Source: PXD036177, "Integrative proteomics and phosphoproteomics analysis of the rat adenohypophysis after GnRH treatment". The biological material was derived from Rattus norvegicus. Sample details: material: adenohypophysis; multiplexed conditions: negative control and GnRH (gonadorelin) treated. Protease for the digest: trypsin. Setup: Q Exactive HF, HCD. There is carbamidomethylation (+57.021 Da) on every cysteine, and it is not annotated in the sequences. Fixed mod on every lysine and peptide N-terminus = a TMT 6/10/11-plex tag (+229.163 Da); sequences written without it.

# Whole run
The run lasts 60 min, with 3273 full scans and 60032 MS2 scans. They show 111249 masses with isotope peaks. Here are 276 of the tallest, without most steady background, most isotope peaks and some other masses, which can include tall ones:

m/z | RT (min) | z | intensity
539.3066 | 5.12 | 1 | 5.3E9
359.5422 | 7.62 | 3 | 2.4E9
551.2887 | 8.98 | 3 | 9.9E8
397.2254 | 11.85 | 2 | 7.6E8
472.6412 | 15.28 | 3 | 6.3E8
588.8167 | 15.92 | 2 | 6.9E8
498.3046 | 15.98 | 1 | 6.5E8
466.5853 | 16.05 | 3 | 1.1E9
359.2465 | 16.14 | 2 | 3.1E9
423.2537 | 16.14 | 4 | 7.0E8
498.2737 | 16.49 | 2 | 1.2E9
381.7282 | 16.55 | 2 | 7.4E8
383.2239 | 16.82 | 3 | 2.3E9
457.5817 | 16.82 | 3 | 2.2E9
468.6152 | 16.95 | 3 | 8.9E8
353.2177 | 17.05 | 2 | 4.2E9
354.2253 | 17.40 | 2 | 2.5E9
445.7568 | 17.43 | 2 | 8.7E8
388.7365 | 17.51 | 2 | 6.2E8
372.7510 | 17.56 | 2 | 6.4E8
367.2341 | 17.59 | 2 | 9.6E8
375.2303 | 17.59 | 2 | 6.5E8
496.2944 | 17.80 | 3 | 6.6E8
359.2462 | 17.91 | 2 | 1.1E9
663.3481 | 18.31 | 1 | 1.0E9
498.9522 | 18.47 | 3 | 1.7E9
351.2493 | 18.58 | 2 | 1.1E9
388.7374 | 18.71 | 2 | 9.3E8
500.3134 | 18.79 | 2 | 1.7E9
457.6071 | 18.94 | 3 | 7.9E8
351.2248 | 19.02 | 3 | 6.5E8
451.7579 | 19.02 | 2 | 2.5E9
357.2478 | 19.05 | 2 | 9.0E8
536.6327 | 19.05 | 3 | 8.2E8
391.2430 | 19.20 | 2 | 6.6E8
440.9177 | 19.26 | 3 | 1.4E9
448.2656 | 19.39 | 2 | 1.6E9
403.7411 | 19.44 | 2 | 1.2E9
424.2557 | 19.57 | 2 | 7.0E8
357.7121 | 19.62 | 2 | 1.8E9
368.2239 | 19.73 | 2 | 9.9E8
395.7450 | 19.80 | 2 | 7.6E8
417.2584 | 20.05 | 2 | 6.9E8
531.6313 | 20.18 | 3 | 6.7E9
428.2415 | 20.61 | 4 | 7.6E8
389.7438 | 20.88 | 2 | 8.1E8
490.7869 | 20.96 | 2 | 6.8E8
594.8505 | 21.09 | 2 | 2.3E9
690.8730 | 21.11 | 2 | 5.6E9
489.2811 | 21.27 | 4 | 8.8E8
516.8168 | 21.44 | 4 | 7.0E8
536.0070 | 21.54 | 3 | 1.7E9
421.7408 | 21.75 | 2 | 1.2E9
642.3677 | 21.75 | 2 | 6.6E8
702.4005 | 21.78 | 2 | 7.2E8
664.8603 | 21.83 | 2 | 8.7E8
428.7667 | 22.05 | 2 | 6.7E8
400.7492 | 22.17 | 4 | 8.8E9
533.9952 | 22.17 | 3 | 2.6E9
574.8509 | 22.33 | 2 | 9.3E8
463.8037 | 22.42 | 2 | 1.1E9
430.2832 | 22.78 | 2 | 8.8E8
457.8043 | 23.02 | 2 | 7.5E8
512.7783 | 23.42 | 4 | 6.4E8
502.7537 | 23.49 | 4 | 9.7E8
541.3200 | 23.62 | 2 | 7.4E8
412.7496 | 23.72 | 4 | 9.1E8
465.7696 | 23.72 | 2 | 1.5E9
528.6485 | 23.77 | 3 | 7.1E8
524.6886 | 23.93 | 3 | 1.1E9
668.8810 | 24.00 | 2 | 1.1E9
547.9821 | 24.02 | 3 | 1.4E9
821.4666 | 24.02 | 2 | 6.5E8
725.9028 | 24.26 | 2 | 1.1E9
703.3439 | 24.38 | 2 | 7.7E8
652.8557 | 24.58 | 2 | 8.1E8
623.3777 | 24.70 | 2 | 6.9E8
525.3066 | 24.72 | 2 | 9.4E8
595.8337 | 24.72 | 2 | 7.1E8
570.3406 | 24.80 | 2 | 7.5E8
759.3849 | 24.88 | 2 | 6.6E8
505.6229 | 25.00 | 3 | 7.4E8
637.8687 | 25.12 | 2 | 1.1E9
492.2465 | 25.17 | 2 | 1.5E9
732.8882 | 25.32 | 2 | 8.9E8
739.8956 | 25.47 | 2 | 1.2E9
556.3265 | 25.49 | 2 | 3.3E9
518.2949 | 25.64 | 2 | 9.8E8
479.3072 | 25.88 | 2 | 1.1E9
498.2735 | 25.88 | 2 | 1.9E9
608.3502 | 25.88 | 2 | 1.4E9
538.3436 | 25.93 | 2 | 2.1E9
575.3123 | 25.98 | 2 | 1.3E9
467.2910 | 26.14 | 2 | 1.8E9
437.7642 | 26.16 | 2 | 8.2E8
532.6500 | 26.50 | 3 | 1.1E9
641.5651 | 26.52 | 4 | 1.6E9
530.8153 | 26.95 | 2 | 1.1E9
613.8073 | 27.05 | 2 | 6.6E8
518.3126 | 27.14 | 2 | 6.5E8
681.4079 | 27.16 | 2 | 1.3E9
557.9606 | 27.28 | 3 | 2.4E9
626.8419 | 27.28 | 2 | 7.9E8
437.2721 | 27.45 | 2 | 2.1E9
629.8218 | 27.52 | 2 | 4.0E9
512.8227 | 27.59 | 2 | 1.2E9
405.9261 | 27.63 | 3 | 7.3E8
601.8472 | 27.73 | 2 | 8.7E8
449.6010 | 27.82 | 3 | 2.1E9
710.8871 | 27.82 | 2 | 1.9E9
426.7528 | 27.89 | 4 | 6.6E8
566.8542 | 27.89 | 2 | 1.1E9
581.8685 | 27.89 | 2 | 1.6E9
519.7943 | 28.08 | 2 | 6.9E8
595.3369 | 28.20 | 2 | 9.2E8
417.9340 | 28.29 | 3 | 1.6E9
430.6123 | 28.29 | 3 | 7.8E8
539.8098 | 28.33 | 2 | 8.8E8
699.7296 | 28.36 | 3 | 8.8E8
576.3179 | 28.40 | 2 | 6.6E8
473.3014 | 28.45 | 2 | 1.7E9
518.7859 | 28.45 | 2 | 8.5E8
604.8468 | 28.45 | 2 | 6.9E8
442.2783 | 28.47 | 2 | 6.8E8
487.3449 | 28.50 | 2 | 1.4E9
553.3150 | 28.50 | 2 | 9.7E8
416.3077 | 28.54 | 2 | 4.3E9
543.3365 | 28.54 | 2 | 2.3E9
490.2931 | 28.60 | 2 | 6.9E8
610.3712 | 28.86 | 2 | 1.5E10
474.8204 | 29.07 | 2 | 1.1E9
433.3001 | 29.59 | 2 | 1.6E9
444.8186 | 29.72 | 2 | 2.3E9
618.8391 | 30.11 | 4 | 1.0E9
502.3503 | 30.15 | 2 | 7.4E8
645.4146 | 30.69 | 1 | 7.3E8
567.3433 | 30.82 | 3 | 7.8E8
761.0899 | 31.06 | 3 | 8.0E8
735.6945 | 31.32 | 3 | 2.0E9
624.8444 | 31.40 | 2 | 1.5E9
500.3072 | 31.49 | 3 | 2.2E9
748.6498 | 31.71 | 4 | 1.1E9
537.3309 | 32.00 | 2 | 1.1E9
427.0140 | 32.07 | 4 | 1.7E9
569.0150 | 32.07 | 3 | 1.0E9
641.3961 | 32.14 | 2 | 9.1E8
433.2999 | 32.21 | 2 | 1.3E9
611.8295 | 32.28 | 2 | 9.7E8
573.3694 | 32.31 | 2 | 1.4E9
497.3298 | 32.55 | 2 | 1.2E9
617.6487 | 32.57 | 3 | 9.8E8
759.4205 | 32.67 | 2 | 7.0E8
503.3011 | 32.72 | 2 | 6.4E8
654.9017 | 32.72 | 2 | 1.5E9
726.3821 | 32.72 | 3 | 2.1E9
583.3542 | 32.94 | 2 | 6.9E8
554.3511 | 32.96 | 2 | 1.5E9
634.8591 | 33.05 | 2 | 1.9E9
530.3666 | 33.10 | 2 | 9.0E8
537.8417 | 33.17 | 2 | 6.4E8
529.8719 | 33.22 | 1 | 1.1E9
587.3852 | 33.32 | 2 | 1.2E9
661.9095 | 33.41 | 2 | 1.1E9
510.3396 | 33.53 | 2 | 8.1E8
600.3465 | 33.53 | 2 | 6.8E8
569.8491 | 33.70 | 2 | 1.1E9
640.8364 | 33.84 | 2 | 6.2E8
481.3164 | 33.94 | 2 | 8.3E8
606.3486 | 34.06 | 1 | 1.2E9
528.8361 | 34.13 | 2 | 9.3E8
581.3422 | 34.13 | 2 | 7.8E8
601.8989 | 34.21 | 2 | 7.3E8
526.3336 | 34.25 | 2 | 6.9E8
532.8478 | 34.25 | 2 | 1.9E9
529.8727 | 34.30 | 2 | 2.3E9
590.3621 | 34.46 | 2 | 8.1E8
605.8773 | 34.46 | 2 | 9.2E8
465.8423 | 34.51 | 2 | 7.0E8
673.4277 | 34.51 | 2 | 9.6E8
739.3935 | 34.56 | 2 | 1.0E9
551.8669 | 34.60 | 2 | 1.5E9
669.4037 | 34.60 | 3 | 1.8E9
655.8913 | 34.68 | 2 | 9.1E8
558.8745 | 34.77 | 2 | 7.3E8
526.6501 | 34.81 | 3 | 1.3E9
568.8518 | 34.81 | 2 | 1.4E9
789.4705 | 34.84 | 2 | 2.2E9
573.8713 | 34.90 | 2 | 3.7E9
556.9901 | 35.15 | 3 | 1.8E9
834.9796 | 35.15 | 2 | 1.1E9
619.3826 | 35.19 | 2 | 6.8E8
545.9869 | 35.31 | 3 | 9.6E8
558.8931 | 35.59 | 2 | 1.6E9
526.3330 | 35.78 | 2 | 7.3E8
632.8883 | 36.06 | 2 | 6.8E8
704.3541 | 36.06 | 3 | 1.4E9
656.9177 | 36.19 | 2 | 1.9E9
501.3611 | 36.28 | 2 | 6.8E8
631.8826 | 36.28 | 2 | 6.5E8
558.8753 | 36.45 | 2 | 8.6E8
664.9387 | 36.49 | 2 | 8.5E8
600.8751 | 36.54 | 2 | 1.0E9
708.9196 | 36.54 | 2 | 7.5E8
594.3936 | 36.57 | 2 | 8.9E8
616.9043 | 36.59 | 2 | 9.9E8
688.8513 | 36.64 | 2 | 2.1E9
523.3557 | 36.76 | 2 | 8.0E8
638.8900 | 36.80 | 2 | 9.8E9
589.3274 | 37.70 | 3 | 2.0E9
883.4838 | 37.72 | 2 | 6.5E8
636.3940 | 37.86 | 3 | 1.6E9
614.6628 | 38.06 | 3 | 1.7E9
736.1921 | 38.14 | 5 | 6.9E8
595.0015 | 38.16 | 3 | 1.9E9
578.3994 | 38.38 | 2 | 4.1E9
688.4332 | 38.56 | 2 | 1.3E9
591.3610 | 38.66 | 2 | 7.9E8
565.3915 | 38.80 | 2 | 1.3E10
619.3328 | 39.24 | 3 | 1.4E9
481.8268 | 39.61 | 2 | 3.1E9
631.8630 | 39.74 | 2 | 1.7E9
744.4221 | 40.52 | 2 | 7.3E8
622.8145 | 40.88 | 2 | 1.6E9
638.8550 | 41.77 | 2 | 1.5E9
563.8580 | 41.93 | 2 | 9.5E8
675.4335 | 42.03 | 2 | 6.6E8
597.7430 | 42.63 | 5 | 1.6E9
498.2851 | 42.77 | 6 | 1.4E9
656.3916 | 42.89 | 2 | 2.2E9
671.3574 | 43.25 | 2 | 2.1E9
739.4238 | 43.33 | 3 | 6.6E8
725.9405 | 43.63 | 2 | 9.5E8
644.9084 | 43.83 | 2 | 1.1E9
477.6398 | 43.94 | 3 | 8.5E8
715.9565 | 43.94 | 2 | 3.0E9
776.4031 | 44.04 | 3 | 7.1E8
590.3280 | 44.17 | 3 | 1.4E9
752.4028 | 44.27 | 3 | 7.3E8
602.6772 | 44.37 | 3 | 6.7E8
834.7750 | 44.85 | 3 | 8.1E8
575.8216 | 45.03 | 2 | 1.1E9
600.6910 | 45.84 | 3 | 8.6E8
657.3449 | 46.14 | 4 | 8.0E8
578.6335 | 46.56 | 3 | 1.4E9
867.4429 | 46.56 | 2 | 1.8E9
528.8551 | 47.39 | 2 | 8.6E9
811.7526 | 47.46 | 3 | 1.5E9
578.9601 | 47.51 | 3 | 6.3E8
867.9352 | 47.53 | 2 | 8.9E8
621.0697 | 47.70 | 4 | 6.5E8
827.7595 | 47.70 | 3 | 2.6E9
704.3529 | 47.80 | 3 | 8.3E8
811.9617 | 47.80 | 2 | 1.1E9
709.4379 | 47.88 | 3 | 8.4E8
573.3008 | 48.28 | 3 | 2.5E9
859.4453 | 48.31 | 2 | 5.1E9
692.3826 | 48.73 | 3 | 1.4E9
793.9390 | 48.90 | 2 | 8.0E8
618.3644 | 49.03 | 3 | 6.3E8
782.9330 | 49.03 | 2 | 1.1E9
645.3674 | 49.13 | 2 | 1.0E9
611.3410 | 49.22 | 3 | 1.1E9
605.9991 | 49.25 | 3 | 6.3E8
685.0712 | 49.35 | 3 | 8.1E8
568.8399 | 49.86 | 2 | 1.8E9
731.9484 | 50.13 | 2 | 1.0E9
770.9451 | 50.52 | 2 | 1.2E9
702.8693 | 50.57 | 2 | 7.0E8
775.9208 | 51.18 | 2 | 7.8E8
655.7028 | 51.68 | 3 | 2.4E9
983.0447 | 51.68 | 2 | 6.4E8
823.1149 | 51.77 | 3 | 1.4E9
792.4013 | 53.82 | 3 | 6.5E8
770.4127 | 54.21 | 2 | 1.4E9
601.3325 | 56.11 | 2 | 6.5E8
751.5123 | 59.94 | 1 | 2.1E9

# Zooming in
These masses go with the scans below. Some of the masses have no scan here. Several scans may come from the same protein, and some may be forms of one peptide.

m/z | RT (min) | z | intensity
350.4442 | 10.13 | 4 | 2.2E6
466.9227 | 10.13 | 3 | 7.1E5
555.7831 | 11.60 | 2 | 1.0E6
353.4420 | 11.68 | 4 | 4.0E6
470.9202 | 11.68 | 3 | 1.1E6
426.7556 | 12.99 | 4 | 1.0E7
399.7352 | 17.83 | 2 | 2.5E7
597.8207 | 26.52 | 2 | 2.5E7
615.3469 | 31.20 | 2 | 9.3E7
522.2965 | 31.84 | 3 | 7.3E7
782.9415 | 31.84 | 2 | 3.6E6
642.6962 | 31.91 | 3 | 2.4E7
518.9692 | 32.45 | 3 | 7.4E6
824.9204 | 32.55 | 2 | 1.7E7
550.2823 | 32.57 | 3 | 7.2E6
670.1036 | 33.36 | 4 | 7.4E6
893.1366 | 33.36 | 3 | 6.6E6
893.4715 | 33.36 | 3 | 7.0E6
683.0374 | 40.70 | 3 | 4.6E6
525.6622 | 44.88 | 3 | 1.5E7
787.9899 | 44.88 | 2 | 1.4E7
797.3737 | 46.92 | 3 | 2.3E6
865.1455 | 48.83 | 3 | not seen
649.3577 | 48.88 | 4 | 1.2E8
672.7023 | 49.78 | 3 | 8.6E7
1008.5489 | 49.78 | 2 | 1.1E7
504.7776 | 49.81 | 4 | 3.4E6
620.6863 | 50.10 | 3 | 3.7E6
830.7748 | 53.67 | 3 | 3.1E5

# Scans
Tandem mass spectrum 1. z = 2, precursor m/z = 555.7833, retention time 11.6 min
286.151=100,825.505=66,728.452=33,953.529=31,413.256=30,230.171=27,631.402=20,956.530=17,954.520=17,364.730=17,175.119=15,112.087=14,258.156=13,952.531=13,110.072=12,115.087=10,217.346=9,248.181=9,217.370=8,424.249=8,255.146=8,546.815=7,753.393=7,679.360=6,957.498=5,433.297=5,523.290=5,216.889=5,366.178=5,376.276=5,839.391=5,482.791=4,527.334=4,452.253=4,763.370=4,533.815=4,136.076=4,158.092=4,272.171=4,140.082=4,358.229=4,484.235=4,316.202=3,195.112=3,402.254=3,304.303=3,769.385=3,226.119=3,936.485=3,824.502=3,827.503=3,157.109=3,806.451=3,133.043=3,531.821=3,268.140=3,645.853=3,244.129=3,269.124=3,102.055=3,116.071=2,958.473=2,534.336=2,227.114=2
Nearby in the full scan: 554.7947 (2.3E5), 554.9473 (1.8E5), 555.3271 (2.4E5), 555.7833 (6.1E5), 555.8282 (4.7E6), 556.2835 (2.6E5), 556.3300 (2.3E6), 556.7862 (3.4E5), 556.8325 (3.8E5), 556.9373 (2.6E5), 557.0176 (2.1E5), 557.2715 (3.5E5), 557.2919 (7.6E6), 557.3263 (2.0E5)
Annotated peaks: 230.171 -> tag ion, 175.119 -> y1, 112.087 -> Imm-R-NH3, 255.146 -> y2-NH3, 679.360 -> b4, 839.391 -> b5, 136.076 -> Imm-Y, 158.092 -> y1-NH3, 272.171 -> y2, 358.229 -> b1, 157.109 -> y1-H2O, 133.043 -> Imm-C(cam)
Match: QTGYCPR, 0.90
Source protein: Unk like zinc finger (Unkl, D4A3S7)

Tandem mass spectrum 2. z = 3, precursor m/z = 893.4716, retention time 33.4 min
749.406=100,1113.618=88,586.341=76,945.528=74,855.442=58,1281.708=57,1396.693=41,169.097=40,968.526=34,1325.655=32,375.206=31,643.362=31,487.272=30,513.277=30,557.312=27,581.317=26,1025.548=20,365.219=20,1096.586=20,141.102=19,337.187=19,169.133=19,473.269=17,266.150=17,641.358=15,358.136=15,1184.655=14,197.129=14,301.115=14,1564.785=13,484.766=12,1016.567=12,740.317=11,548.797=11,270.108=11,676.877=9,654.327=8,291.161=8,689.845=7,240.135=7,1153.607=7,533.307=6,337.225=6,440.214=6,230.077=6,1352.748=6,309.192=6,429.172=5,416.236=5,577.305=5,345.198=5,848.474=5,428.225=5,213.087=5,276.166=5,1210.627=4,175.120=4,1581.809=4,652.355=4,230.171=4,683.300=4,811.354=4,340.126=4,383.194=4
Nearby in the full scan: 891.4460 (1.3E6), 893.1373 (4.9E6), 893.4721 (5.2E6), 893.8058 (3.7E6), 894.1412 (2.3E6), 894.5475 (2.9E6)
Annotated peaks: 749.406 -> y7, 1113.618 -> y11, 586.341 -> b4, 945.528 -> y9, 855.442 -> b7, 1281.708 -> y13, 1396.693 -> b14, 169.097 -> AP internal, 968.526 -> b8, 1325.655 -> b13, 375.206 -> y7++, 643.362 -> b5, 487.272 -> b3, 557.312 -> y11++, 581.317 -> y5, 1025.548 -> b9, 365.219 -> PAPV internal, 1096.586 -> b10, 141.102 -> AP-CO internal, 337.187 -> APAP internal, 169.133 -> PV-CO internal, 473.269 -> y9++, 266.150 -> PAP internal, 641.358 -> y13++, 1184.655 -> y12, 197.129 -> PV internal, 301.115 -> AGGD internal, 1564.785 -> b16, 1016.567 -> y10, 548.797 -> y11-NH3++, 270.108 -> GPD internal, 676.877 -> y14++, 291.161 -> y5++, 240.135 -> APA internal, 1153.607 -> b11, 533.307 -> PAPAPV internal, 230.077 -> GGD internal, 1352.748 -> y14, 416.236 -> b2, 345.198 -> b1, 848.474 -> y8, 213.087 -> PD internal, 276.166 -> y2, 1210.627 -> b12, 175.120 -> y1, 1581.809 -> y17, 652.355 -> y6, 230.171 -> tag ion, 383.194 -> GPDL internal
Match: DAAVGPDLGAGGDAPAPAPVPAPAHTR isolated at M+1, 0.99
Source protein: diacylglycerol O-acyltransferase (rCG_59622, A6HSA4)

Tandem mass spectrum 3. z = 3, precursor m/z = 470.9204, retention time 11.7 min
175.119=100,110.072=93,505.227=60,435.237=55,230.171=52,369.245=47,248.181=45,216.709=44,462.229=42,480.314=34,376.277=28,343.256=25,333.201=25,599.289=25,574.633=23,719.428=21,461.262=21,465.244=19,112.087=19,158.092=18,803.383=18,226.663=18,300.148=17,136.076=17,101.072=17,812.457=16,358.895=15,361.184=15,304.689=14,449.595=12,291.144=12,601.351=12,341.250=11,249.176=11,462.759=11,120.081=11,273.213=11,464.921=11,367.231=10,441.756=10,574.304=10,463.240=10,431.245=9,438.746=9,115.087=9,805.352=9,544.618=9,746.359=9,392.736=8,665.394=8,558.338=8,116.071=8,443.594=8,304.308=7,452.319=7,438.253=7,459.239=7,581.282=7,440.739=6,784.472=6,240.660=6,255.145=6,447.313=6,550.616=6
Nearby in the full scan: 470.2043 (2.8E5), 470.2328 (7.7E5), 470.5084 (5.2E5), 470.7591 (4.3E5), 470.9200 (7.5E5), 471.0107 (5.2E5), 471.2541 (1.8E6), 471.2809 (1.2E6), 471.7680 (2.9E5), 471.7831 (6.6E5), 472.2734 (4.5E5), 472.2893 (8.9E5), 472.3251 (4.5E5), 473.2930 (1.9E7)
Annotated peaks: 175.119 -> y1, 110.072 -> Imm-H, 230.171 -> tag ion, 462.229 -> y4, 480.314 -> b2, 343.256 -> b1, 333.201 -> b4++, 599.289 -> y5, 465.244 -> precursor-NH3+++, 112.087 -> Imm-R-NH3, 158.092 -> y1-NH3, 803.383 -> y7, 300.148 -> y5++, 101.072 -> Imm-Q, 812.457 -> b5, 361.184 -> y3, 304.689 -> b3++, 291.144 -> y5-H2O++, 120.081 -> Imm-F, 464.921 -> precursor-H2O+++, 746.359 -> y6, 665.394 -> b4, 452.319 -> a2, 581.282 -> y5-H2O, 784.472 -> a5, 240.660 -> b2++
Match: LHQGFHTGER, 0.99
Source protein: Zinc finger protein 667 (Znf667, Q5MYW4)

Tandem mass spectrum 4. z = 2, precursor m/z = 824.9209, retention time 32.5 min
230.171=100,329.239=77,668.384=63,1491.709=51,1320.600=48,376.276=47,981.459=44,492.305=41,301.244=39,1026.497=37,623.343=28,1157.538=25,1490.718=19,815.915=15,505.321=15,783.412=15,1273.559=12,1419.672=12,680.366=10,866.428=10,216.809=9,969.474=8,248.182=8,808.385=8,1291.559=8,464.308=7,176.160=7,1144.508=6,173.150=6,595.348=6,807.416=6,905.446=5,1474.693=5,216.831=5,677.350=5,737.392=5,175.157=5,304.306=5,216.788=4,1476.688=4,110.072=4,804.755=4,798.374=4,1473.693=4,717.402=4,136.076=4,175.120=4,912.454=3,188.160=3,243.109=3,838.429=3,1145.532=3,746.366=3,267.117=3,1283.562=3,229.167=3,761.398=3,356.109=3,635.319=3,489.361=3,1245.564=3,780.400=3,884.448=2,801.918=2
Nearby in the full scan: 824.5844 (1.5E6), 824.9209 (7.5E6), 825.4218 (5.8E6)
Annotated peaks: 230.171 -> tag ion, 329.239 -> b1, 668.384 -> y3, 1320.600 -> y9, 376.276 -> y1, 981.459 -> b7, 492.305 -> b2, 301.244 -> a1, 1026.497 -> y7, 623.343 -> b3, 1157.538 -> y8, 815.915 -> precursor-H2O++, 505.321 -> y2, 783.412 -> y4, 1273.559 -> b9, 680.366 -> b4, 866.428 -> b6, 969.474 -> y6, 464.308 -> a2, 595.348 -> a3, 737.392 -> b5, 136.076 -> Imm-Y, 912.454 -> y5, 838.429 -> a6, 1245.564 -> a9
Match: VYMGGEDYEK, 0.99
Source protein: Similar to indolethylamine N-methyltransferase, isoform CRA_a (Inmt, A6K0X3)

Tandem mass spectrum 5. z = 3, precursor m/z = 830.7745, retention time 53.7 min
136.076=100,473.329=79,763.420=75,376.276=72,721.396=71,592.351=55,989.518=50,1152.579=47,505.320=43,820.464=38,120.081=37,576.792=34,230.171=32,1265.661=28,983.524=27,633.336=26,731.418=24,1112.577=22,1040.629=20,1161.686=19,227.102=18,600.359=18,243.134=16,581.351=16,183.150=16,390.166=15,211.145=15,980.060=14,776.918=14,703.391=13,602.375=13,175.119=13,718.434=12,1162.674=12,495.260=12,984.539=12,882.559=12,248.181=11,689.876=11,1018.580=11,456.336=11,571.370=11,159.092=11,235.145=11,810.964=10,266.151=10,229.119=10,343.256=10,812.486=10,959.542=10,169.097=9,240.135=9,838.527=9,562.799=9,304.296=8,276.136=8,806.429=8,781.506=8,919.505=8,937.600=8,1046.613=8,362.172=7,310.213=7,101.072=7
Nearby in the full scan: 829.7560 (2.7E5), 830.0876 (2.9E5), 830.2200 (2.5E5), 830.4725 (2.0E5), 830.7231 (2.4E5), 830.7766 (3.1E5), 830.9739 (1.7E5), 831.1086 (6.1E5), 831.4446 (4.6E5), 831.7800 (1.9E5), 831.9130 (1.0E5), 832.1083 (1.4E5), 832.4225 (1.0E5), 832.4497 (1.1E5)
Annotated peaks: 136.076 -> Imm-Y, 763.420 -> b4, 376.276 -> y1, 721.396 -> y4, 592.351 -> y3, 989.518 -> b6, 1152.579 -> b7, 505.320 -> y2, 820.464 -> y5, 230.171 -> tag ion, 1265.661 -> b8, 983.524 -> y6, 1112.577 -> y7, 227.102 -> PE internal, 600.359 -> b3, 243.134 -> IE internal, 390.166 -> YPE internal, 703.391 -> y4-H2O, 229.119 -> VE internal, 101.072 -> Imm-Q
Match: EQIYPEYLIEYVESEK, 0.99
Source protein: Zinc finger CCCH-type antiviral protein 1 (Zc3hav1, F7F0B1)

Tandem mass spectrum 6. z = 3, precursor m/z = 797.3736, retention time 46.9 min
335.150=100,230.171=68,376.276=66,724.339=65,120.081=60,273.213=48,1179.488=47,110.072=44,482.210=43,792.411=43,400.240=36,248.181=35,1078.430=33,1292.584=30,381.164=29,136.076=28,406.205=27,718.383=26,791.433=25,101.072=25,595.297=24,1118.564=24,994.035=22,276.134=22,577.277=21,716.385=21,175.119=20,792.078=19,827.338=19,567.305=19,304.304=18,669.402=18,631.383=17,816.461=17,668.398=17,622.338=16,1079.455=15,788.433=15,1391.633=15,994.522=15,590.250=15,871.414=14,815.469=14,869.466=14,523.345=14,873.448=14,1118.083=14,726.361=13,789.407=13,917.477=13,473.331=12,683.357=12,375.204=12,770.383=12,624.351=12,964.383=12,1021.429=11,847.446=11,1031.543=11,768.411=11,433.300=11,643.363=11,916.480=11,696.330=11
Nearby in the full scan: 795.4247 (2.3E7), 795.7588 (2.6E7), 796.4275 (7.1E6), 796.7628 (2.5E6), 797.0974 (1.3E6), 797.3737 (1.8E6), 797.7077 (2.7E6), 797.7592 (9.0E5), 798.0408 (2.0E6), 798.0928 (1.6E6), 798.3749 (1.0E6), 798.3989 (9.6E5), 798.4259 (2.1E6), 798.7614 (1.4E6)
Annotated peaks: -
Match: unidentified

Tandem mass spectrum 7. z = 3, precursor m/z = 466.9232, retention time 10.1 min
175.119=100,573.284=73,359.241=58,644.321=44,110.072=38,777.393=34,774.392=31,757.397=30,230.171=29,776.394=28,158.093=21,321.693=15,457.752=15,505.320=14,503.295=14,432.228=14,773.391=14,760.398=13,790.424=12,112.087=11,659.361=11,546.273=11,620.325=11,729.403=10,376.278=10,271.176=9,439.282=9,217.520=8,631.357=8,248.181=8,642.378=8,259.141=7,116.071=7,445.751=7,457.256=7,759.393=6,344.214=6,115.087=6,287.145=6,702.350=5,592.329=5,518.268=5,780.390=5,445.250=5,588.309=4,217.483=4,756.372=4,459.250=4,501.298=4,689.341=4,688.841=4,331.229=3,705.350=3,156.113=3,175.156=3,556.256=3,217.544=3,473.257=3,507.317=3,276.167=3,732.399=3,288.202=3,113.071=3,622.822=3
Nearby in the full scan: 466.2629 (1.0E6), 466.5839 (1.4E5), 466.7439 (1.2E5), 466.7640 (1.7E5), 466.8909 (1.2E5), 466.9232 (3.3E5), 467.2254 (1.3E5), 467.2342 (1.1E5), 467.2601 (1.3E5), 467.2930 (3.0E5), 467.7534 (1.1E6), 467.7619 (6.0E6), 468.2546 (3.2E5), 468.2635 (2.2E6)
Annotated peaks: 110.072 -> Imm-H, 230.171 -> tag ion, 321.693 -> y3++, 505.320 -> y2, 620.325 -> b3, 376.278 -> y1, 642.378 -> y3, 592.329 -> a3, 473.257 -> b2
Match: ENFHHEK, 0.95
Source protein: Zinc finger protein 667 (Znf667, Q5MYW4)

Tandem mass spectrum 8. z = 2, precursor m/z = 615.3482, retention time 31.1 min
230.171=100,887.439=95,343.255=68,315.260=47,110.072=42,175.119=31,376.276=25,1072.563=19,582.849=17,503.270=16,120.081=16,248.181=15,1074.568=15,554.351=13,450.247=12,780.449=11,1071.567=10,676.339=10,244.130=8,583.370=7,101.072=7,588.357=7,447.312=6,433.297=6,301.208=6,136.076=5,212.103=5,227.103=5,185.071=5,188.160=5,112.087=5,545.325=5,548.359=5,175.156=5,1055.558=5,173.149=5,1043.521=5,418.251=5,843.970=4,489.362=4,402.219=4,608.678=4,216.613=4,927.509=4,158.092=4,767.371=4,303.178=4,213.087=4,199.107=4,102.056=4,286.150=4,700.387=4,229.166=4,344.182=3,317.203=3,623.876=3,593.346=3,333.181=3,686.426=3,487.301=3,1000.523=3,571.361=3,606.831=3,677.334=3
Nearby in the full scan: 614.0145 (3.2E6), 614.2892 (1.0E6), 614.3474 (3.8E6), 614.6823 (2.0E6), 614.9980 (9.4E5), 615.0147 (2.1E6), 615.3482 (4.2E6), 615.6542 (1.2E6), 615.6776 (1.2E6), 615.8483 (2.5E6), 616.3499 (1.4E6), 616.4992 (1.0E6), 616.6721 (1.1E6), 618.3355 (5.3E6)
Annotated peaks: 230.171 -> tag ion, 887.439 -> y7, 343.255 -> b1, 315.260 -> a1, 175.119 -> y1, 120.081 -> Imm-F, 554.351 -> b3, 450.247 -> y3, 780.449 -> b5, 676.339 -> y5, 101.072 -> Imm-Q, 212.103 -> PN internal, 227.103 -> PE internal, 112.087 -> Imm-R-NH3, 927.509 -> b6, 158.092 -> y1-NH3, 303.178 -> y2, 199.107 -> PE-CO internal, 102.056 -> Imm-E, 286.150 -> y2-NH3, 606.831 -> precursor-NH3++
Match: IPNPEFQR, 0.98
Source protein: X-ray repair cross complementing 5 (Xrcc5, A0ABK0LB79)

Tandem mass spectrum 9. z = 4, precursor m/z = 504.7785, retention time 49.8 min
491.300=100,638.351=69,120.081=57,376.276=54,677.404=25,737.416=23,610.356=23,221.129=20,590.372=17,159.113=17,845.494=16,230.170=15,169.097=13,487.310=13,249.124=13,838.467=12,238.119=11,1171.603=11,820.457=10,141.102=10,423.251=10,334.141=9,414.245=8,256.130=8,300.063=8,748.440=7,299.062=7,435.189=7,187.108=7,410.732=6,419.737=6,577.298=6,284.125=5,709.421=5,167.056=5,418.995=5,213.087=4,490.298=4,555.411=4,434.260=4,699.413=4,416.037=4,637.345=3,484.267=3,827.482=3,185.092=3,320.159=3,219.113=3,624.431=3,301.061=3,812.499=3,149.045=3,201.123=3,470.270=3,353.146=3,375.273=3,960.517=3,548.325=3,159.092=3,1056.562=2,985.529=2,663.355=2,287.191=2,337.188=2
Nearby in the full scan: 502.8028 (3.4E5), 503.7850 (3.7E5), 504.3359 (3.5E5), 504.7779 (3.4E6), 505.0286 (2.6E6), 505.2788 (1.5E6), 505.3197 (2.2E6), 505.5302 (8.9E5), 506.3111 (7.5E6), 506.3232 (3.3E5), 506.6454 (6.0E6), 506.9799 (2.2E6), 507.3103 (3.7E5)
Annotated peaks: 491.300 -> y2, 638.351 -> b4, 120.081 -> Imm-F, 376.276 -> y1, 677.404 -> y4, 737.416 -> b5, 610.356 -> a4, 221.129 -> TF-CO internal, 590.372 -> y3, 159.113 -> SV-CO internal, 845.494 -> y6, 230.170 -> tag ion, 169.097 -> PA internal, 249.124 -> TF internal, 838.467 -> b6, 238.119 -> PAS-H2O internal, 1171.603 -> b9, 820.457 -> b6-H2O, 141.102 -> PA-CO internal, 423.251 -> y6++, 334.141 -> FAD internal, 414.245 -> y6-H2O++, 256.130 -> PAS internal, 748.440 -> y5, 435.189 -> TFAD internal, 187.108 -> SV internal, 284.125 -> ADP internal, 709.421 -> a5, 213.087 -> DP internal, 434.260 -> b2, 827.482 -> y6-H2O, 185.092 -> DP-CO internal, 320.159 -> TFA internal, 219.113 -> FA internal, 201.123 -> VT internal, 960.517 -> y7, 1056.562 -> b8, 985.529 -> b7, 287.191 -> b1
Match: GFGFVTFADPASVDK, 0.99
Source protein: Musashi RNA-binding protein 2 (Msi2, A0A8I6GG20)

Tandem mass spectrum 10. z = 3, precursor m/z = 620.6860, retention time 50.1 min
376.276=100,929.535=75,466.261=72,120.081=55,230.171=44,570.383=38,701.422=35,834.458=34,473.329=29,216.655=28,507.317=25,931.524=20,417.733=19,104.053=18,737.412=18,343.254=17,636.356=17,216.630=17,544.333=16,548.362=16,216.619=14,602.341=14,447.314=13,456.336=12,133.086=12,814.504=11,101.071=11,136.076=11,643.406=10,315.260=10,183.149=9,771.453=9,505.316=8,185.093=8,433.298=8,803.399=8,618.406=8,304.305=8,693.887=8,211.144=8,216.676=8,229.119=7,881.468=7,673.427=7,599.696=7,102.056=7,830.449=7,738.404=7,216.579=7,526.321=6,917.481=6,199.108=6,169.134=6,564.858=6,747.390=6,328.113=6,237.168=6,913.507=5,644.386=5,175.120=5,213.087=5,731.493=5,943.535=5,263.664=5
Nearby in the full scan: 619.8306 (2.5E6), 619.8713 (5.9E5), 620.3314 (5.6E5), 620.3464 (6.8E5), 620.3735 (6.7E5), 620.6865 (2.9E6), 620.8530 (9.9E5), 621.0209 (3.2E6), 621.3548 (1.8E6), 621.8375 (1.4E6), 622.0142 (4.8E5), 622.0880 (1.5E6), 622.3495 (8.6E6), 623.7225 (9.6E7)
Annotated peaks: 376.276 -> y1, 929.535 -> b6, 466.261 -> y6++, 230.171 -> tag ion, 570.383 -> b3, 701.422 -> b4, 834.458 -> y5, 507.317 -> y2, 931.524 -> y6, 417.733 -> y5++, 104.053 -> Imm-M, 737.412 -> y4, 343.254 -> b1, 636.356 -> y3, 456.336 -> b2, 814.504 -> b5, 315.260 -> a1, 185.093 -> DP-CO internal, 229.119 -> LD internal, 673.427 -> a4, 102.056 -> Imm-E, 199.108 -> PT internal, 913.507 -> y6-H2O, 213.087 -> DP internal
Match: ILNMLDPPTEMK, 0.99
Source protein: X-ray repair cross complementing 5 (Xrcc5, A0ABK0LB79)

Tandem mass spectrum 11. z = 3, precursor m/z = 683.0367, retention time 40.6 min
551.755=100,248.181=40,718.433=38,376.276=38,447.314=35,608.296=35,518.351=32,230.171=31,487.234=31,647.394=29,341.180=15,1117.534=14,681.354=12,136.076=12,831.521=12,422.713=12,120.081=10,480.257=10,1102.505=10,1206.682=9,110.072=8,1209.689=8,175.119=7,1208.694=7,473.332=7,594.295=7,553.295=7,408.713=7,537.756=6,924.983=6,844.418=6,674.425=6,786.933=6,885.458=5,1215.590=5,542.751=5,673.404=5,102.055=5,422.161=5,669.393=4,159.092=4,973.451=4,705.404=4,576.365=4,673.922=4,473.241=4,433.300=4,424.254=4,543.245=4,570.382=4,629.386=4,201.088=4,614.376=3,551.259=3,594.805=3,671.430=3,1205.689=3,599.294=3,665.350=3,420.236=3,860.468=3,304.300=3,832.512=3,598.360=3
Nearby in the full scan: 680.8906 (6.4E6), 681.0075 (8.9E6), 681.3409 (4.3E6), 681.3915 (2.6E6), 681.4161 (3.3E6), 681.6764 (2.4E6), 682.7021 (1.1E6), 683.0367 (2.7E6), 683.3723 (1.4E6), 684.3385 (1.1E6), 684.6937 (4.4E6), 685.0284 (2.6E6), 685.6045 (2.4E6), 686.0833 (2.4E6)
Annotated peaks: 551.755 -> b7++, 718.433 -> y5, 376.276 -> y1, 447.314 -> y2, 608.296 -> b8++, 518.351 -> y3, 230.171 -> tag ion, 487.234 -> b6++, 647.394 -> y4, 341.180 -> b4++, 681.354 -> b4, 136.076 -> Imm-Y, 831.521 -> y6, 422.713 -> b5++, 1102.505 -> b7, 110.072 -> Imm-H, 553.295 -> b3, 844.418 -> b5, 1215.590 -> b8, 542.751 -> b7-H2O++, 102.055 -> Imm-E, 422.161 -> YEE internal, 424.254 -> b2, 543.245 -> b7-NH3++, 629.386 -> y4-H2O, 201.088 -> AE internal, 599.294 -> b8-H2O++
Match: GHEQYEELLAEAAK isolated at M+1, 0.99
Source protein: Histone-lysine N-methyltransferase NSD3 (Nsd3, D3ZK47)

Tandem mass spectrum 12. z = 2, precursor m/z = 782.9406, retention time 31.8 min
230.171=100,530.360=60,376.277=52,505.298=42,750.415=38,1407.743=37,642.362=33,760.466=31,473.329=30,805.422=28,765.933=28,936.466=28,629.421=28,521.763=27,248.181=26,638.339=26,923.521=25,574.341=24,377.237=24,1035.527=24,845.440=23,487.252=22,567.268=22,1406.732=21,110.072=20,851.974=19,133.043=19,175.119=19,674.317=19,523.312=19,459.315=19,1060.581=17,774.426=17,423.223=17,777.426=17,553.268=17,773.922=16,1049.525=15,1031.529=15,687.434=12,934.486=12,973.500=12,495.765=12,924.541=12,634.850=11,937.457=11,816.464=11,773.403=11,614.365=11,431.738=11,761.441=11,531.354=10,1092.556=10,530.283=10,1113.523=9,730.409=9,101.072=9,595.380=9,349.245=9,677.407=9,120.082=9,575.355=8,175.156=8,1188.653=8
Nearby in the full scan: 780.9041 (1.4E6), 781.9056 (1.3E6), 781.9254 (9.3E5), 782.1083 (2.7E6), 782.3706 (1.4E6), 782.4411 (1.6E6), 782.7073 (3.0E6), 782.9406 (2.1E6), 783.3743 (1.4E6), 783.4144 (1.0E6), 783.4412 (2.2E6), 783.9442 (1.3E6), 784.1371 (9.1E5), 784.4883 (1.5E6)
Annotated peaks: 230.171 -> tag ion, 530.360 -> y3, 376.277 -> y1, 505.298 -> b2, 642.362 -> b3, 760.466 -> y5, 473.329 -> y2, 805.422 -> b4, 936.466 -> b5, 629.421 -> y4, 923.521 -> y6, 377.237 -> b1, 1035.527 -> b6, 110.072 -> Imm-H, 1060.581 -> y7, 774.426 -> precursor-NH3++, 777.426 -> a4, 773.922 -> precursor-H2O++, 614.365 -> a3, 1092.556 -> b7, 101.072 -> Imm-Q, 349.245 -> a1, 120.082 -> Imm-F, 1188.653 -> y8
Match: FQHYMVGPK, 0.99
Source protein: Similar to indolethylamine N-methyltransferase, isoform CRA_a (Inmt, A6K0X3)

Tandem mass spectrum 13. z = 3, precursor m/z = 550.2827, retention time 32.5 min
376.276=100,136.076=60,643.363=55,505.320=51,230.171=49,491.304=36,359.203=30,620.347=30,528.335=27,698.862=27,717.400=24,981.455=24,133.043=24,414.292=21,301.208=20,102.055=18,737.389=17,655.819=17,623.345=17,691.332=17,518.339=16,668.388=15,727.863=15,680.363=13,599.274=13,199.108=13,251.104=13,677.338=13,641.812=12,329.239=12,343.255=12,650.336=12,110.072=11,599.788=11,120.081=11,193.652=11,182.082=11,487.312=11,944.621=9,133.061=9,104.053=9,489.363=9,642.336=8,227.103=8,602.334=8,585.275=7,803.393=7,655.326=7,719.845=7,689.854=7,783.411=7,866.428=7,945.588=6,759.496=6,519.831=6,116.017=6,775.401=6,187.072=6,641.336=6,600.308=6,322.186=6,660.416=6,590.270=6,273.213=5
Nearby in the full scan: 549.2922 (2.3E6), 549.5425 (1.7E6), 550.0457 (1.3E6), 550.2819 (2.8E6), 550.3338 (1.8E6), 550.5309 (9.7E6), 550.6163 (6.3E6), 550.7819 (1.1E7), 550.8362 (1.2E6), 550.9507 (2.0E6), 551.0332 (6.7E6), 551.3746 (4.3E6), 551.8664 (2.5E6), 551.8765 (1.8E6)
Same neutral mass as scan 4, at another charge and at about the same time. The peaks in common include that scan's b4, b5, b6, b7, y1, y2, y3 and y4.
Annotated peaks: 376.276 -> y1, 136.076 -> Imm-Y, 505.320 -> y2, 230.171 -> tag ion, 981.455 -> b7, 102.055 -> Imm-E, 737.389 -> b5, 623.345 -> b3, 668.388 -> y3, 680.363 -> b4, 329.239 -> b1, 487.312 -> y2-H2O, 104.053 -> Imm-M, 783.411 -> y4, 866.428 -> b6
Match: VYMGGEDYEK, 0.99
Source protein: Similar to indolethylamine N-methyltransferase, isoform CRA_a (Inmt, A6K0X3)

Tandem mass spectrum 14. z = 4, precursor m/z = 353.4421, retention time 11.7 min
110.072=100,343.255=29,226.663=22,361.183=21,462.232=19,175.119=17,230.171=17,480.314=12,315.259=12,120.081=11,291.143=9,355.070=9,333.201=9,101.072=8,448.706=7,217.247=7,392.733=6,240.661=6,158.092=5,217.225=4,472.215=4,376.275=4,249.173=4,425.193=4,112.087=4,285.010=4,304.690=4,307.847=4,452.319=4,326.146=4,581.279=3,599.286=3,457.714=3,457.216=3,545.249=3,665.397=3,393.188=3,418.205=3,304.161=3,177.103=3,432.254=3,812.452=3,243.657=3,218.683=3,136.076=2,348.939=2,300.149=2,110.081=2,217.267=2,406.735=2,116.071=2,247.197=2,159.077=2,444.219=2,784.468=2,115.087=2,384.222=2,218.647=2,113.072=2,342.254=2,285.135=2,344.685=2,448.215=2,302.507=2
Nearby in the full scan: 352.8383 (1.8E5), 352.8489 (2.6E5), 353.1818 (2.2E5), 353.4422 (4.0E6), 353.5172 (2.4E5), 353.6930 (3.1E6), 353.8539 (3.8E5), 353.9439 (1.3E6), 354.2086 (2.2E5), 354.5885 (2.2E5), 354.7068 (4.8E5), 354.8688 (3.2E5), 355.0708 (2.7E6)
The same neutral mass as scan 3, at another charge and at about the same time. The peaks in common include that scan's b3++, b4, b4++, y1, y3, y4, y5 and y5++.
Annotated peaks: 110.072 -> Imm-H, 343.255 -> b1, 361.183 -> y3, 462.232 -> y4, 175.119 -> y1, 230.171 -> tag ion, 480.314 -> b2, 315.259 -> a1, 120.081 -> Imm-F, 291.143 -> y5-H2O++, 333.201 -> b4++, 101.072 -> Imm-Q, 240.661 -> b2++, 158.092 -> y1-NH3, 112.087 -> Imm-R-NH3, 304.690 -> b3++, 452.319 -> a2, 581.279 -> y5-H2O, 599.286 -> y5, 457.714 -> y8-NH3++, 457.216 -> y8-H2O++, 665.397 -> b4, 393.188 -> y7-H2O++, 304.161 -> y2, 348.939 -> precursor-H2O++++, 300.149 -> y5++, 406.735 -> b5++, 159.077 -> TG internal, 444.219 -> y4-H2O, 285.135 -> FH internal
Match: LHQGFHTGER, 0.99
Source protein: Zinc finger protein 667 (Znf667, Q5MYW4)

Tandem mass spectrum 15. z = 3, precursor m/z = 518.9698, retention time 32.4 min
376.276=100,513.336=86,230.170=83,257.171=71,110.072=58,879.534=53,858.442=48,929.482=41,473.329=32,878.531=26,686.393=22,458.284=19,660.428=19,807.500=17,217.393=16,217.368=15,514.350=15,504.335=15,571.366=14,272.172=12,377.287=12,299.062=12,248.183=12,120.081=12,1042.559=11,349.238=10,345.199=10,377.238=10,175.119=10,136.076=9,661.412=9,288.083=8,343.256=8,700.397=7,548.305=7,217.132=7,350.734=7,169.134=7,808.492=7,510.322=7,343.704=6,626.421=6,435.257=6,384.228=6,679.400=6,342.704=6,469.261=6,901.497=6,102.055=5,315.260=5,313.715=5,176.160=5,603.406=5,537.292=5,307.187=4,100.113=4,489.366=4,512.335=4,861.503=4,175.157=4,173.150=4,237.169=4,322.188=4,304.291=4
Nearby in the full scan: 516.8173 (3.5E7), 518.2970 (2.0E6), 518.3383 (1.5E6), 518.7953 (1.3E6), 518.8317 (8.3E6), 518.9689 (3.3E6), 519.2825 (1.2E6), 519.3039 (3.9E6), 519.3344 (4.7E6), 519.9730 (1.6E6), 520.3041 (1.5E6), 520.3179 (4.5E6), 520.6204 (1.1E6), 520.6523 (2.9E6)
Annotated peaks: 376.276 -> y1, 513.336 -> y2, 230.170 -> tag ion, 257.171 -> y2++, 110.072 -> Imm-H, 858.442 -> b6, 929.482 -> b7, 686.393 -> b4, 458.284 -> b2, 571.366 -> b3, 1042.559 -> b8, 345.199 -> b1, 288.083 -> N(+0.98)GD internal, 626.421 -> y3, 435.257 -> y6++, 313.715 -> y3++, 322.188 -> AIH internal
Match: DIIN(+0.98)GDAIHK, 0.99
Source protein: Protein SCAI (Scai, A0A8I6GB80)

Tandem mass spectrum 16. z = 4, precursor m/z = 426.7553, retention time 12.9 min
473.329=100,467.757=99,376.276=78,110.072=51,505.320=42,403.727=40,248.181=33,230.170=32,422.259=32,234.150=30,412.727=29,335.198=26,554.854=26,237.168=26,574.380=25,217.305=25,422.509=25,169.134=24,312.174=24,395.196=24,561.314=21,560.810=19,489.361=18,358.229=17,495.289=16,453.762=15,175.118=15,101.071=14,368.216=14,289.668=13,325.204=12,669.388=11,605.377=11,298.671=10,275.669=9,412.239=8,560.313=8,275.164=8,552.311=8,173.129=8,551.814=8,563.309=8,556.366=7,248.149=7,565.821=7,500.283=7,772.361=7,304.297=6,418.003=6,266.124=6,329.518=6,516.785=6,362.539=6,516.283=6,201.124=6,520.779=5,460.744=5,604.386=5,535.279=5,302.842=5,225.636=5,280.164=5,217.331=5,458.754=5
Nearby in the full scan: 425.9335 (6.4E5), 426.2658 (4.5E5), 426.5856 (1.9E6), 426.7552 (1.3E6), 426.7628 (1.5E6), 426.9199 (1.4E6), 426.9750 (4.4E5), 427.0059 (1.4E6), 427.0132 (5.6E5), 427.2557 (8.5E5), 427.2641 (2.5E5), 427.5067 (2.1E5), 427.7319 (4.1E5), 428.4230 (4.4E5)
Annotated peaks: 473.329 -> y2, 467.757 -> b6++, 376.276 -> y1, 110.072 -> Imm-H, 403.727 -> b5++, 230.170 -> tag ion, 335.198 -> b4++, 237.168 -> y2++, 574.380 -> y3, 312.174 -> b6+++, 101.071 -> Imm-Q, 669.388 -> b4, 173.129 -> VT-CO internal, 556.366 -> y3-H2O, 565.821 -> b8++, 266.124 -> HQ internal, 516.785 -> b7++ M+1, 516.283 -> b7++, 201.124 -> VT internal, 458.754 -> b6-H2O++
Match: RAPDHQPVTPK, 0.99
Source protein: Zinc finger CCCH-type antiviral protein 1 (Zc3hav1, F7F0B1)

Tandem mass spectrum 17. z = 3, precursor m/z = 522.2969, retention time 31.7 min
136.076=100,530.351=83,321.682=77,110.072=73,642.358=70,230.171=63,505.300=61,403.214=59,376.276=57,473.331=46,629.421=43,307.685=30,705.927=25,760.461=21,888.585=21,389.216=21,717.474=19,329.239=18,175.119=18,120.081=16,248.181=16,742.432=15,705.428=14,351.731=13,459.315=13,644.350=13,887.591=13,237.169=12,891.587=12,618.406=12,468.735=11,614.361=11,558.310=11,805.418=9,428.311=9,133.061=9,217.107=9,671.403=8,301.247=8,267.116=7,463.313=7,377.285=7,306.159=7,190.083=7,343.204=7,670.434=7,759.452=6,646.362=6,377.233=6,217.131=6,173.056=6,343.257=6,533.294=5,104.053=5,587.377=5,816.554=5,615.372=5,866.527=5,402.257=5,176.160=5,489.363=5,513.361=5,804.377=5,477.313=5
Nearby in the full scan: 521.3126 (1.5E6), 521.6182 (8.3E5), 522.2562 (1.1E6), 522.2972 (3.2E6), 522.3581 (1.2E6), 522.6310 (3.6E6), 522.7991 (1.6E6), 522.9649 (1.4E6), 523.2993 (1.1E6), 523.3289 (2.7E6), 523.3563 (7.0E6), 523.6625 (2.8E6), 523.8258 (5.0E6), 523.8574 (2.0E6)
Same neutral mass as scan 12, at another charge and at about the same time. The peaks in common include scan 12's b2, b3, b4, y1, y2, y3, y4 and y5.
Annotated peaks: 136.076 -> Imm-Y, 530.351 -> y3, 321.682 -> b3++, 110.072 -> Imm-H, 642.358 -> b3, 230.171 -> tag ion, 505.300 -> b2, 403.214 -> b4++, 376.276 -> y1, 473.331 -> y2, 629.421 -> y4, 760.461 -> y5, 120.081 -> Imm-F, 237.169 -> y2++, 468.735 -> b5++, 614.361 -> a3, 805.418 -> b4, 104.053 -> Imm-M
Match: FQHYMVGPK, 0.99
Source protein: Similar to indolethylamine N-methyltransferase, isoform CRA_a (Inmt, A6K0X3)

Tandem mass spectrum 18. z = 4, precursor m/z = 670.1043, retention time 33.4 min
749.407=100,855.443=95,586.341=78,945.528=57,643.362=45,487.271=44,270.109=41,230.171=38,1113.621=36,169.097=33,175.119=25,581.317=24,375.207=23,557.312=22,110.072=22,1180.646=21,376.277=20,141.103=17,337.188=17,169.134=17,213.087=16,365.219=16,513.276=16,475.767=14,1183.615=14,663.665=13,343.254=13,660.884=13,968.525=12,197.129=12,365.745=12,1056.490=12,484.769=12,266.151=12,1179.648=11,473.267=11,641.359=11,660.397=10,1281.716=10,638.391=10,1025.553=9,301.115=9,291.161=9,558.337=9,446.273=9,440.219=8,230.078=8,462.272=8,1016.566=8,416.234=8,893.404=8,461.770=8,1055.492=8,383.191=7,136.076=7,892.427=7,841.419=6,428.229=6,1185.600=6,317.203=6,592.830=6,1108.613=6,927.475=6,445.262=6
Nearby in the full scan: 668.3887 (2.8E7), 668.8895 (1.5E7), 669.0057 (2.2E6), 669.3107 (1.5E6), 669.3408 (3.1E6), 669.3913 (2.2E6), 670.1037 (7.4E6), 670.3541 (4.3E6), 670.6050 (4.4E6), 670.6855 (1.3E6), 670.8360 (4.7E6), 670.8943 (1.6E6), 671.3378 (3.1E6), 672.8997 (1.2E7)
Annotated peaks: 749.407 -> y7, 855.443 -> b7, 586.341 -> b4, 945.528 -> y9, 643.362 -> b5, 487.271 -> b3, 270.109 -> GPD internal, 230.171 -> tag ion, 1113.621 -> y11, 169.097 -> AP internal, 175.119 -> y1, 581.317 -> y5, 375.207 -> y7++, 557.312 -> y11++, 110.072 -> Imm-H, 141.103 -> AP-CO internal, 337.188 -> APAP internal, 169.134 -> PV-CO internal, 213.087 -> PD internal, 365.219 -> PAPV internal, 968.525 -> b8, 197.129 -> PV internal, 266.151 -> PAP internal, 473.267 -> y9++, 641.359 -> y13++, 1281.716 -> y13, 1025.553 -> b9, 301.115 -> AGGD internal, 291.161 -> y5++, 230.078 -> GGD internal, 462.272 -> PAPVP internal, 1016.566 -> y10, 416.234 -> b2, 383.191 -> GPDL internal, 317.203 -> a1, 592.830 -> y12++
Match: DAAVGPDLGAGGDAPAPAPVPAPAHTR, 0.99
Source protein: diacylglycerol O-acyltransferase (rCG_59622, A6HSA4)

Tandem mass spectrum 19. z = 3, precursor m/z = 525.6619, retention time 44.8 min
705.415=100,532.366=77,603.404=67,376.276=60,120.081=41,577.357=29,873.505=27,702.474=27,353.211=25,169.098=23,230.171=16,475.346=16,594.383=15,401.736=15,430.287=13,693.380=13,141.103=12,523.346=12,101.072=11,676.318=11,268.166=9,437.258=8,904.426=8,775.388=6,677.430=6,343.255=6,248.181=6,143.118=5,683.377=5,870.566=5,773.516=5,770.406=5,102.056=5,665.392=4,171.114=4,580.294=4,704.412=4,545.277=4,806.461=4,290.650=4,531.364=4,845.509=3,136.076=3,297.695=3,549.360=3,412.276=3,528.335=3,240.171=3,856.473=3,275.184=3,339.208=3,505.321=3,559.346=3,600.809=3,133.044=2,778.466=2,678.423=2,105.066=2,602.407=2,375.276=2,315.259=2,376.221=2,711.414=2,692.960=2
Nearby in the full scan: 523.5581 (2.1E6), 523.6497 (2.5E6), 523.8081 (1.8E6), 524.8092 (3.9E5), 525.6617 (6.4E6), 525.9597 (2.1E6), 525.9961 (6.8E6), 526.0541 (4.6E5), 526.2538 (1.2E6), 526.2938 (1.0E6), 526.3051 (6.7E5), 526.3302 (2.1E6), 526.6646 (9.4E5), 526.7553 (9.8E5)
Annotated peaks: 705.415 -> b4, 532.366 -> y3, 603.404 -> y4, 376.276 -> y1, 120.081 -> Imm-F, 577.357 -> b3, 873.505 -> b6, 702.474 -> y5, 169.098 -> PA internal, 230.171 -> tag ion, 475.346 -> y2, 430.287 -> b2, 141.103 -> PA-CO internal, 101.072 -> Imm-Q, 268.166 -> PAV internal, 343.255 -> b1, 143.118 -> AV-CO internal, 870.566 -> y7, 773.516 -> y6, 171.114 -> AV internal, 845.509 -> a6, 549.360 -> a3, 412.276 -> b2-H2O, 856.473 -> b6-NH3, 559.346 -> b3-H2O, 315.259 -> a1
Match: ISFQPAVAGVK, 0.99
Source protein: Integral membrane protein 2C (Itm2c, Q5PQL7)

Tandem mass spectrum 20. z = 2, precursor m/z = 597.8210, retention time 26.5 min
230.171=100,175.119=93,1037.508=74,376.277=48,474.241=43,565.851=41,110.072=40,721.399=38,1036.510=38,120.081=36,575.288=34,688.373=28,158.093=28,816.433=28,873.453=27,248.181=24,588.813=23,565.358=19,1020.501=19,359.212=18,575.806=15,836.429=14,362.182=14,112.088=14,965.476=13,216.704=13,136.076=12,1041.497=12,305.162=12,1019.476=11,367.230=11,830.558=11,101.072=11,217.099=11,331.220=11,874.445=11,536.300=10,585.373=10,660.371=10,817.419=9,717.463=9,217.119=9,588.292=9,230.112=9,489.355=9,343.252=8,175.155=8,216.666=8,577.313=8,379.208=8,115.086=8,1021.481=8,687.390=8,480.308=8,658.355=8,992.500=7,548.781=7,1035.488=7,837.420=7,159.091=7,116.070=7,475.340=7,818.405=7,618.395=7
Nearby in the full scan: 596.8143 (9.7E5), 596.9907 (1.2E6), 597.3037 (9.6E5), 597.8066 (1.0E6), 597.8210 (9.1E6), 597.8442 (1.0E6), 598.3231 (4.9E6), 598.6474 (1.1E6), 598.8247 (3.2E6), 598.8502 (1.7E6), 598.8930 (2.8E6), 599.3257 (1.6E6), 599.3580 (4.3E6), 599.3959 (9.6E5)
Annotated peaks: 230.171 -> tag ion, 175.119 -> y1, 474.241 -> b2, 721.399 -> y6, 120.081 -> Imm-F, 575.288 -> b3, 688.373 -> b4, 158.093 -> y1-NH3, 816.433 -> b5, 873.453 -> b6, 588.813 -> precursor-H2O++, 359.212 -> b1, 836.429 -> y7, 362.182 -> y3-NH3, 112.088 -> Imm-R-NH3, 305.162 -> y2-NH3, 101.072 -> Imm-Q, 331.220 -> a1, 379.208 -> y3
Match: EDTIQGFR, 0.99
Source protein: X-ray repair cross complementing 5 (Xrcc5, A0ABK0LB79)

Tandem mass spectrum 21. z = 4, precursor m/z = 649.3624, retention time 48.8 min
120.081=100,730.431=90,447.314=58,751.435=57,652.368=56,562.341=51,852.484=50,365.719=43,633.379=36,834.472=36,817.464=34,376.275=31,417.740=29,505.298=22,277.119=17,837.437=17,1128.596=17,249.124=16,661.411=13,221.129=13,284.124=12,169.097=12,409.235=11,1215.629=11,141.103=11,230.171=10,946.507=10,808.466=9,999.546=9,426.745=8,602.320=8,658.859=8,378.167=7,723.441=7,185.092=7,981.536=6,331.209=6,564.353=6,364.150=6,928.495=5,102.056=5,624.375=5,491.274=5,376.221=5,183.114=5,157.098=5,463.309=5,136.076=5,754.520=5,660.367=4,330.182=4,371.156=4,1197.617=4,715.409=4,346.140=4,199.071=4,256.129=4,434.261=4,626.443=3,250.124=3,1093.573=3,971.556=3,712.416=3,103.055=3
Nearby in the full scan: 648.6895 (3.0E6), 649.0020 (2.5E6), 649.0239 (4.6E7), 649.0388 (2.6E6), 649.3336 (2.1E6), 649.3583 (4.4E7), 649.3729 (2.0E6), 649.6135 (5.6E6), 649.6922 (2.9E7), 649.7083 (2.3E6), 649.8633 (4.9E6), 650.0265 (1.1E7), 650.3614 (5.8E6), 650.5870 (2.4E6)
Annotated peaks: 120.081 -> Imm-F, 376.275 -> y1, 837.437 -> b10++, 661.411 -> y4, 230.171 -> tag ion, 808.466 -> y5, 602.320 -> b6++, 658.859 -> b7++, 331.209 -> y4++, 564.353 -> y3, 102.056 -> Imm-E, 463.309 -> y2, 715.409 -> b8++
Match: KNEEEDIIEDLFPTSK, 0.99
Source protein: X-ray repair cross complementing 5 (Xrcc5, A0ABK0LB79)

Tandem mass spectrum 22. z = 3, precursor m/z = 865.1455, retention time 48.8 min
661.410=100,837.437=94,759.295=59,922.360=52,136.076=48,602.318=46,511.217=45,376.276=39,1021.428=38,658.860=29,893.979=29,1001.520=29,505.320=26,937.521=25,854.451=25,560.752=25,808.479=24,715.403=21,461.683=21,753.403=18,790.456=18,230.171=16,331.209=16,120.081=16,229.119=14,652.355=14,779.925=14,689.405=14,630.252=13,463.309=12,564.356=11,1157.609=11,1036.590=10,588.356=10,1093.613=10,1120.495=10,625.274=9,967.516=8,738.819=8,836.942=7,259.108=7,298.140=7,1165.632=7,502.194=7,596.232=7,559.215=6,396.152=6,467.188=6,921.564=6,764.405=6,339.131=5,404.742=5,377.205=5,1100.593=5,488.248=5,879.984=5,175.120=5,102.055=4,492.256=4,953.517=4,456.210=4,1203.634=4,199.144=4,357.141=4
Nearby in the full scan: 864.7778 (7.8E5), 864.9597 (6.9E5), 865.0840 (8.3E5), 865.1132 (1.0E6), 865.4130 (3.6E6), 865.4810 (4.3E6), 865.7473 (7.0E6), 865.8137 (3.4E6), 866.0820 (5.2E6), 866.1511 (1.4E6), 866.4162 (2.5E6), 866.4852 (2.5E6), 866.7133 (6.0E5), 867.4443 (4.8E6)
Annotated peaks: 661.410 -> y4, 376.276 -> y1, 808.479 -> y5, 230.171 -> tag ion, 331.209 -> y4++, 120.081 -> Imm-F, 463.309 -> y2, 564.356 -> y3, 1036.590 -> y7, 836.942 -> b10++, 1165.632 -> y8, 921.564 -> y6, 404.742 -> y5++, 1100.593 -> b15-H2O++, 102.055 -> Imm-E
Match: KNQEEDIIEDLFPTSK, 0.90
Source protein: a variant or close relative of X-ray repair cross complementing 5 (Xrcc5, A0ABK0LB79)

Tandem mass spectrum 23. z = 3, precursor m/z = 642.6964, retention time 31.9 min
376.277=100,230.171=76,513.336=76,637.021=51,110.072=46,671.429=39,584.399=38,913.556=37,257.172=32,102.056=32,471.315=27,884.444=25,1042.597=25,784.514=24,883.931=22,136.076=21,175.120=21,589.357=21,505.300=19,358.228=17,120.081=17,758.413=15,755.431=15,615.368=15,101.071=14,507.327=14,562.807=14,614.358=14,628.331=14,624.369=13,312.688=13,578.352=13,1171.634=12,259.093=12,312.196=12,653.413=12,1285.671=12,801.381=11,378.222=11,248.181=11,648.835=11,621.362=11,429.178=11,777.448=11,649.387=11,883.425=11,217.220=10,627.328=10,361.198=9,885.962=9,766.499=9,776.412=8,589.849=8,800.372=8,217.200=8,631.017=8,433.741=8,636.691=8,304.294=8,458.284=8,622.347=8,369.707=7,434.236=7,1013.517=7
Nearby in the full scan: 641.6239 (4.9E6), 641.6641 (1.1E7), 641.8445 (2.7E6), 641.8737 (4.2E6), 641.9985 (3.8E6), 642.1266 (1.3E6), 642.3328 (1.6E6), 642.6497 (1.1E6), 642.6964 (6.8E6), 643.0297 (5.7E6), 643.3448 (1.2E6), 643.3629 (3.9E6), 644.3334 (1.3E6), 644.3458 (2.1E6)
Annotated peaks: 376.277 -> y1, 230.171 -> tag ion, 513.336 -> y2, 637.021 -> precursor-NH3+++, 110.072 -> Imm-H, 671.429 -> b4, 584.399 -> b3, 913.556 -> b6, 257.172 -> y2++, 102.056 -> Imm-E, 471.315 -> b2, 1042.597 -> b7, 784.514 -> b5, 358.228 -> b1, 755.431 -> y4, 101.071 -> Imm-Q, 628.331 -> y8++, 624.369 -> y3-NH3, 312.688 -> y3-NH3++, 1171.634 -> b8, 259.093 -> EE internal, 653.413 -> b4-H2O, 1285.671 -> b9, 378.222 -> y4++, 766.499 -> b5-H2O, 776.412 -> y11-NH3++, 433.741 -> y5-H2O++, 636.691 -> precursor-H2O+++, 369.707 -> y4-NH3++, 434.236 -> y5-NH3++, 1013.517 -> y6
Match: QLISLEEENQHK, 0.99
Source protein: Islet cell autoantigen 1 (Ica1, Q63054)

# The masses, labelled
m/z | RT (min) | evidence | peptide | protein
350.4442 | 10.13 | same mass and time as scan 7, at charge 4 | ENFHHEK | Znf667
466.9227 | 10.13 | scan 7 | ENFHHEK | Znf667
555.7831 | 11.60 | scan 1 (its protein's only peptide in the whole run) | QTGYCPR | Unkl (rests on one peptide)
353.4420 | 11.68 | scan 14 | LHQGFHTGER | Znf667
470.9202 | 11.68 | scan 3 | LHQGFHTGER | Znf667
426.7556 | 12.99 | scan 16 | RAPDHQPVTPK | Zc3hav1
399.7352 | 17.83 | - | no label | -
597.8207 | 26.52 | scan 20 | EDTIQGFR | Xrcc5
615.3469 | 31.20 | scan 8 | IPNPEFQR | Xrcc5
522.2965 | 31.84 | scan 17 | FQHYMVGPK | Inmt
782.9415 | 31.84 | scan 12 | FQHYMVGPK | Inmt
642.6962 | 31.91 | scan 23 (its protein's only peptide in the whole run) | QLISLEEENQHK | Ica1 (rests on one peptide)
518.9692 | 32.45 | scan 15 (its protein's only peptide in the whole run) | DIIN(+0.98)GDAIHK | Scai (rests on one peptide)
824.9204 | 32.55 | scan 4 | VYMGGEDYEK | Inmt
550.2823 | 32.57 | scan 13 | VYMGGEDYEK | Inmt
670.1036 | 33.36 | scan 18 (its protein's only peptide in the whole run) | DAAVGPDLGAGGDAPAPAPVPAPAHTR | diacylglycerol O-acyltransferase (A6HSA4) (rests on one peptide)
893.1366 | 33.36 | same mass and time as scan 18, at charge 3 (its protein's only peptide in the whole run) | DAAVGPDLGAGGDAPAPAPVPAPAHTR | diacylglycerol O-acyltransferase (A6HSA4) (rests on one peptide)
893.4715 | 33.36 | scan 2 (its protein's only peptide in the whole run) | DAAVGPDLGAGGDAPAPAPVPAPAHTR isolated at M+1 | diacylglycerol O-acyltransferase (A6HSA4) (rests on one peptide)
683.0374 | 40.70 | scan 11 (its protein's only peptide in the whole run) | GHEQYEELLAEAAK isolated at M+1 | Nsd3 (rests on one peptide)
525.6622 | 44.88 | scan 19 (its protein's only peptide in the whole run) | ISFQPAVAGVK | Itm2c (rests on one peptide)
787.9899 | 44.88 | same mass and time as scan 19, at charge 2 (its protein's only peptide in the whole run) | ISFQPAVAGVK | Itm2c (rests on one peptide)
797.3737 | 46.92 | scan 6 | no label | -
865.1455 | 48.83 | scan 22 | KNQEEDIIEDLFPTSK | a variant or close relative of Xrcc5
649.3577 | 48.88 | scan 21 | KNEEEDIIEDLFPTSK | Xrcc5
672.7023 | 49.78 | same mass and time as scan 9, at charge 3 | GFGFVTFADPASVDK | Msi2
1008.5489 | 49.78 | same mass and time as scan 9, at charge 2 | GFGFVTFADPASVDK | Msi2
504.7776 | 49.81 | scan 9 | GFGFVTFADPASVDK | Msi2
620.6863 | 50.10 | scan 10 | ILNMLDPPTEMK | Xrcc5
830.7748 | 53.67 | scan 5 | EQIYPEYLIEYVESEK | Zc3hav1

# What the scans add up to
- Scans 3, 7 and 14: 2 peptides of Zinc finger protein 667 (Znf667, Q5MYW4). These scans cover residues 161-170 and 226-232 of its 608 residues.
- Scans 4, 12, 13 and 17: 2 peptides of Similar to indolethylamine N-methyltransferase, isoform CRA_a (Inmt, A6K0X3). These scans cover residues 5-14 and 202-210 of its 264 residues.
- Scans 5 and 16: 2 peptides of Zinc finger CCCH-type antiviral protein 1 (Zc3hav1, F7F0B1). These scans cover residues 773-783 and 959-974 of its 981 residues.
- Scans 8, 10, 20, 21 and 22: 5 peptides of X-ray repair cross complementing 5 (Xrcc5, A0ABK0LB79) or of its close relatives.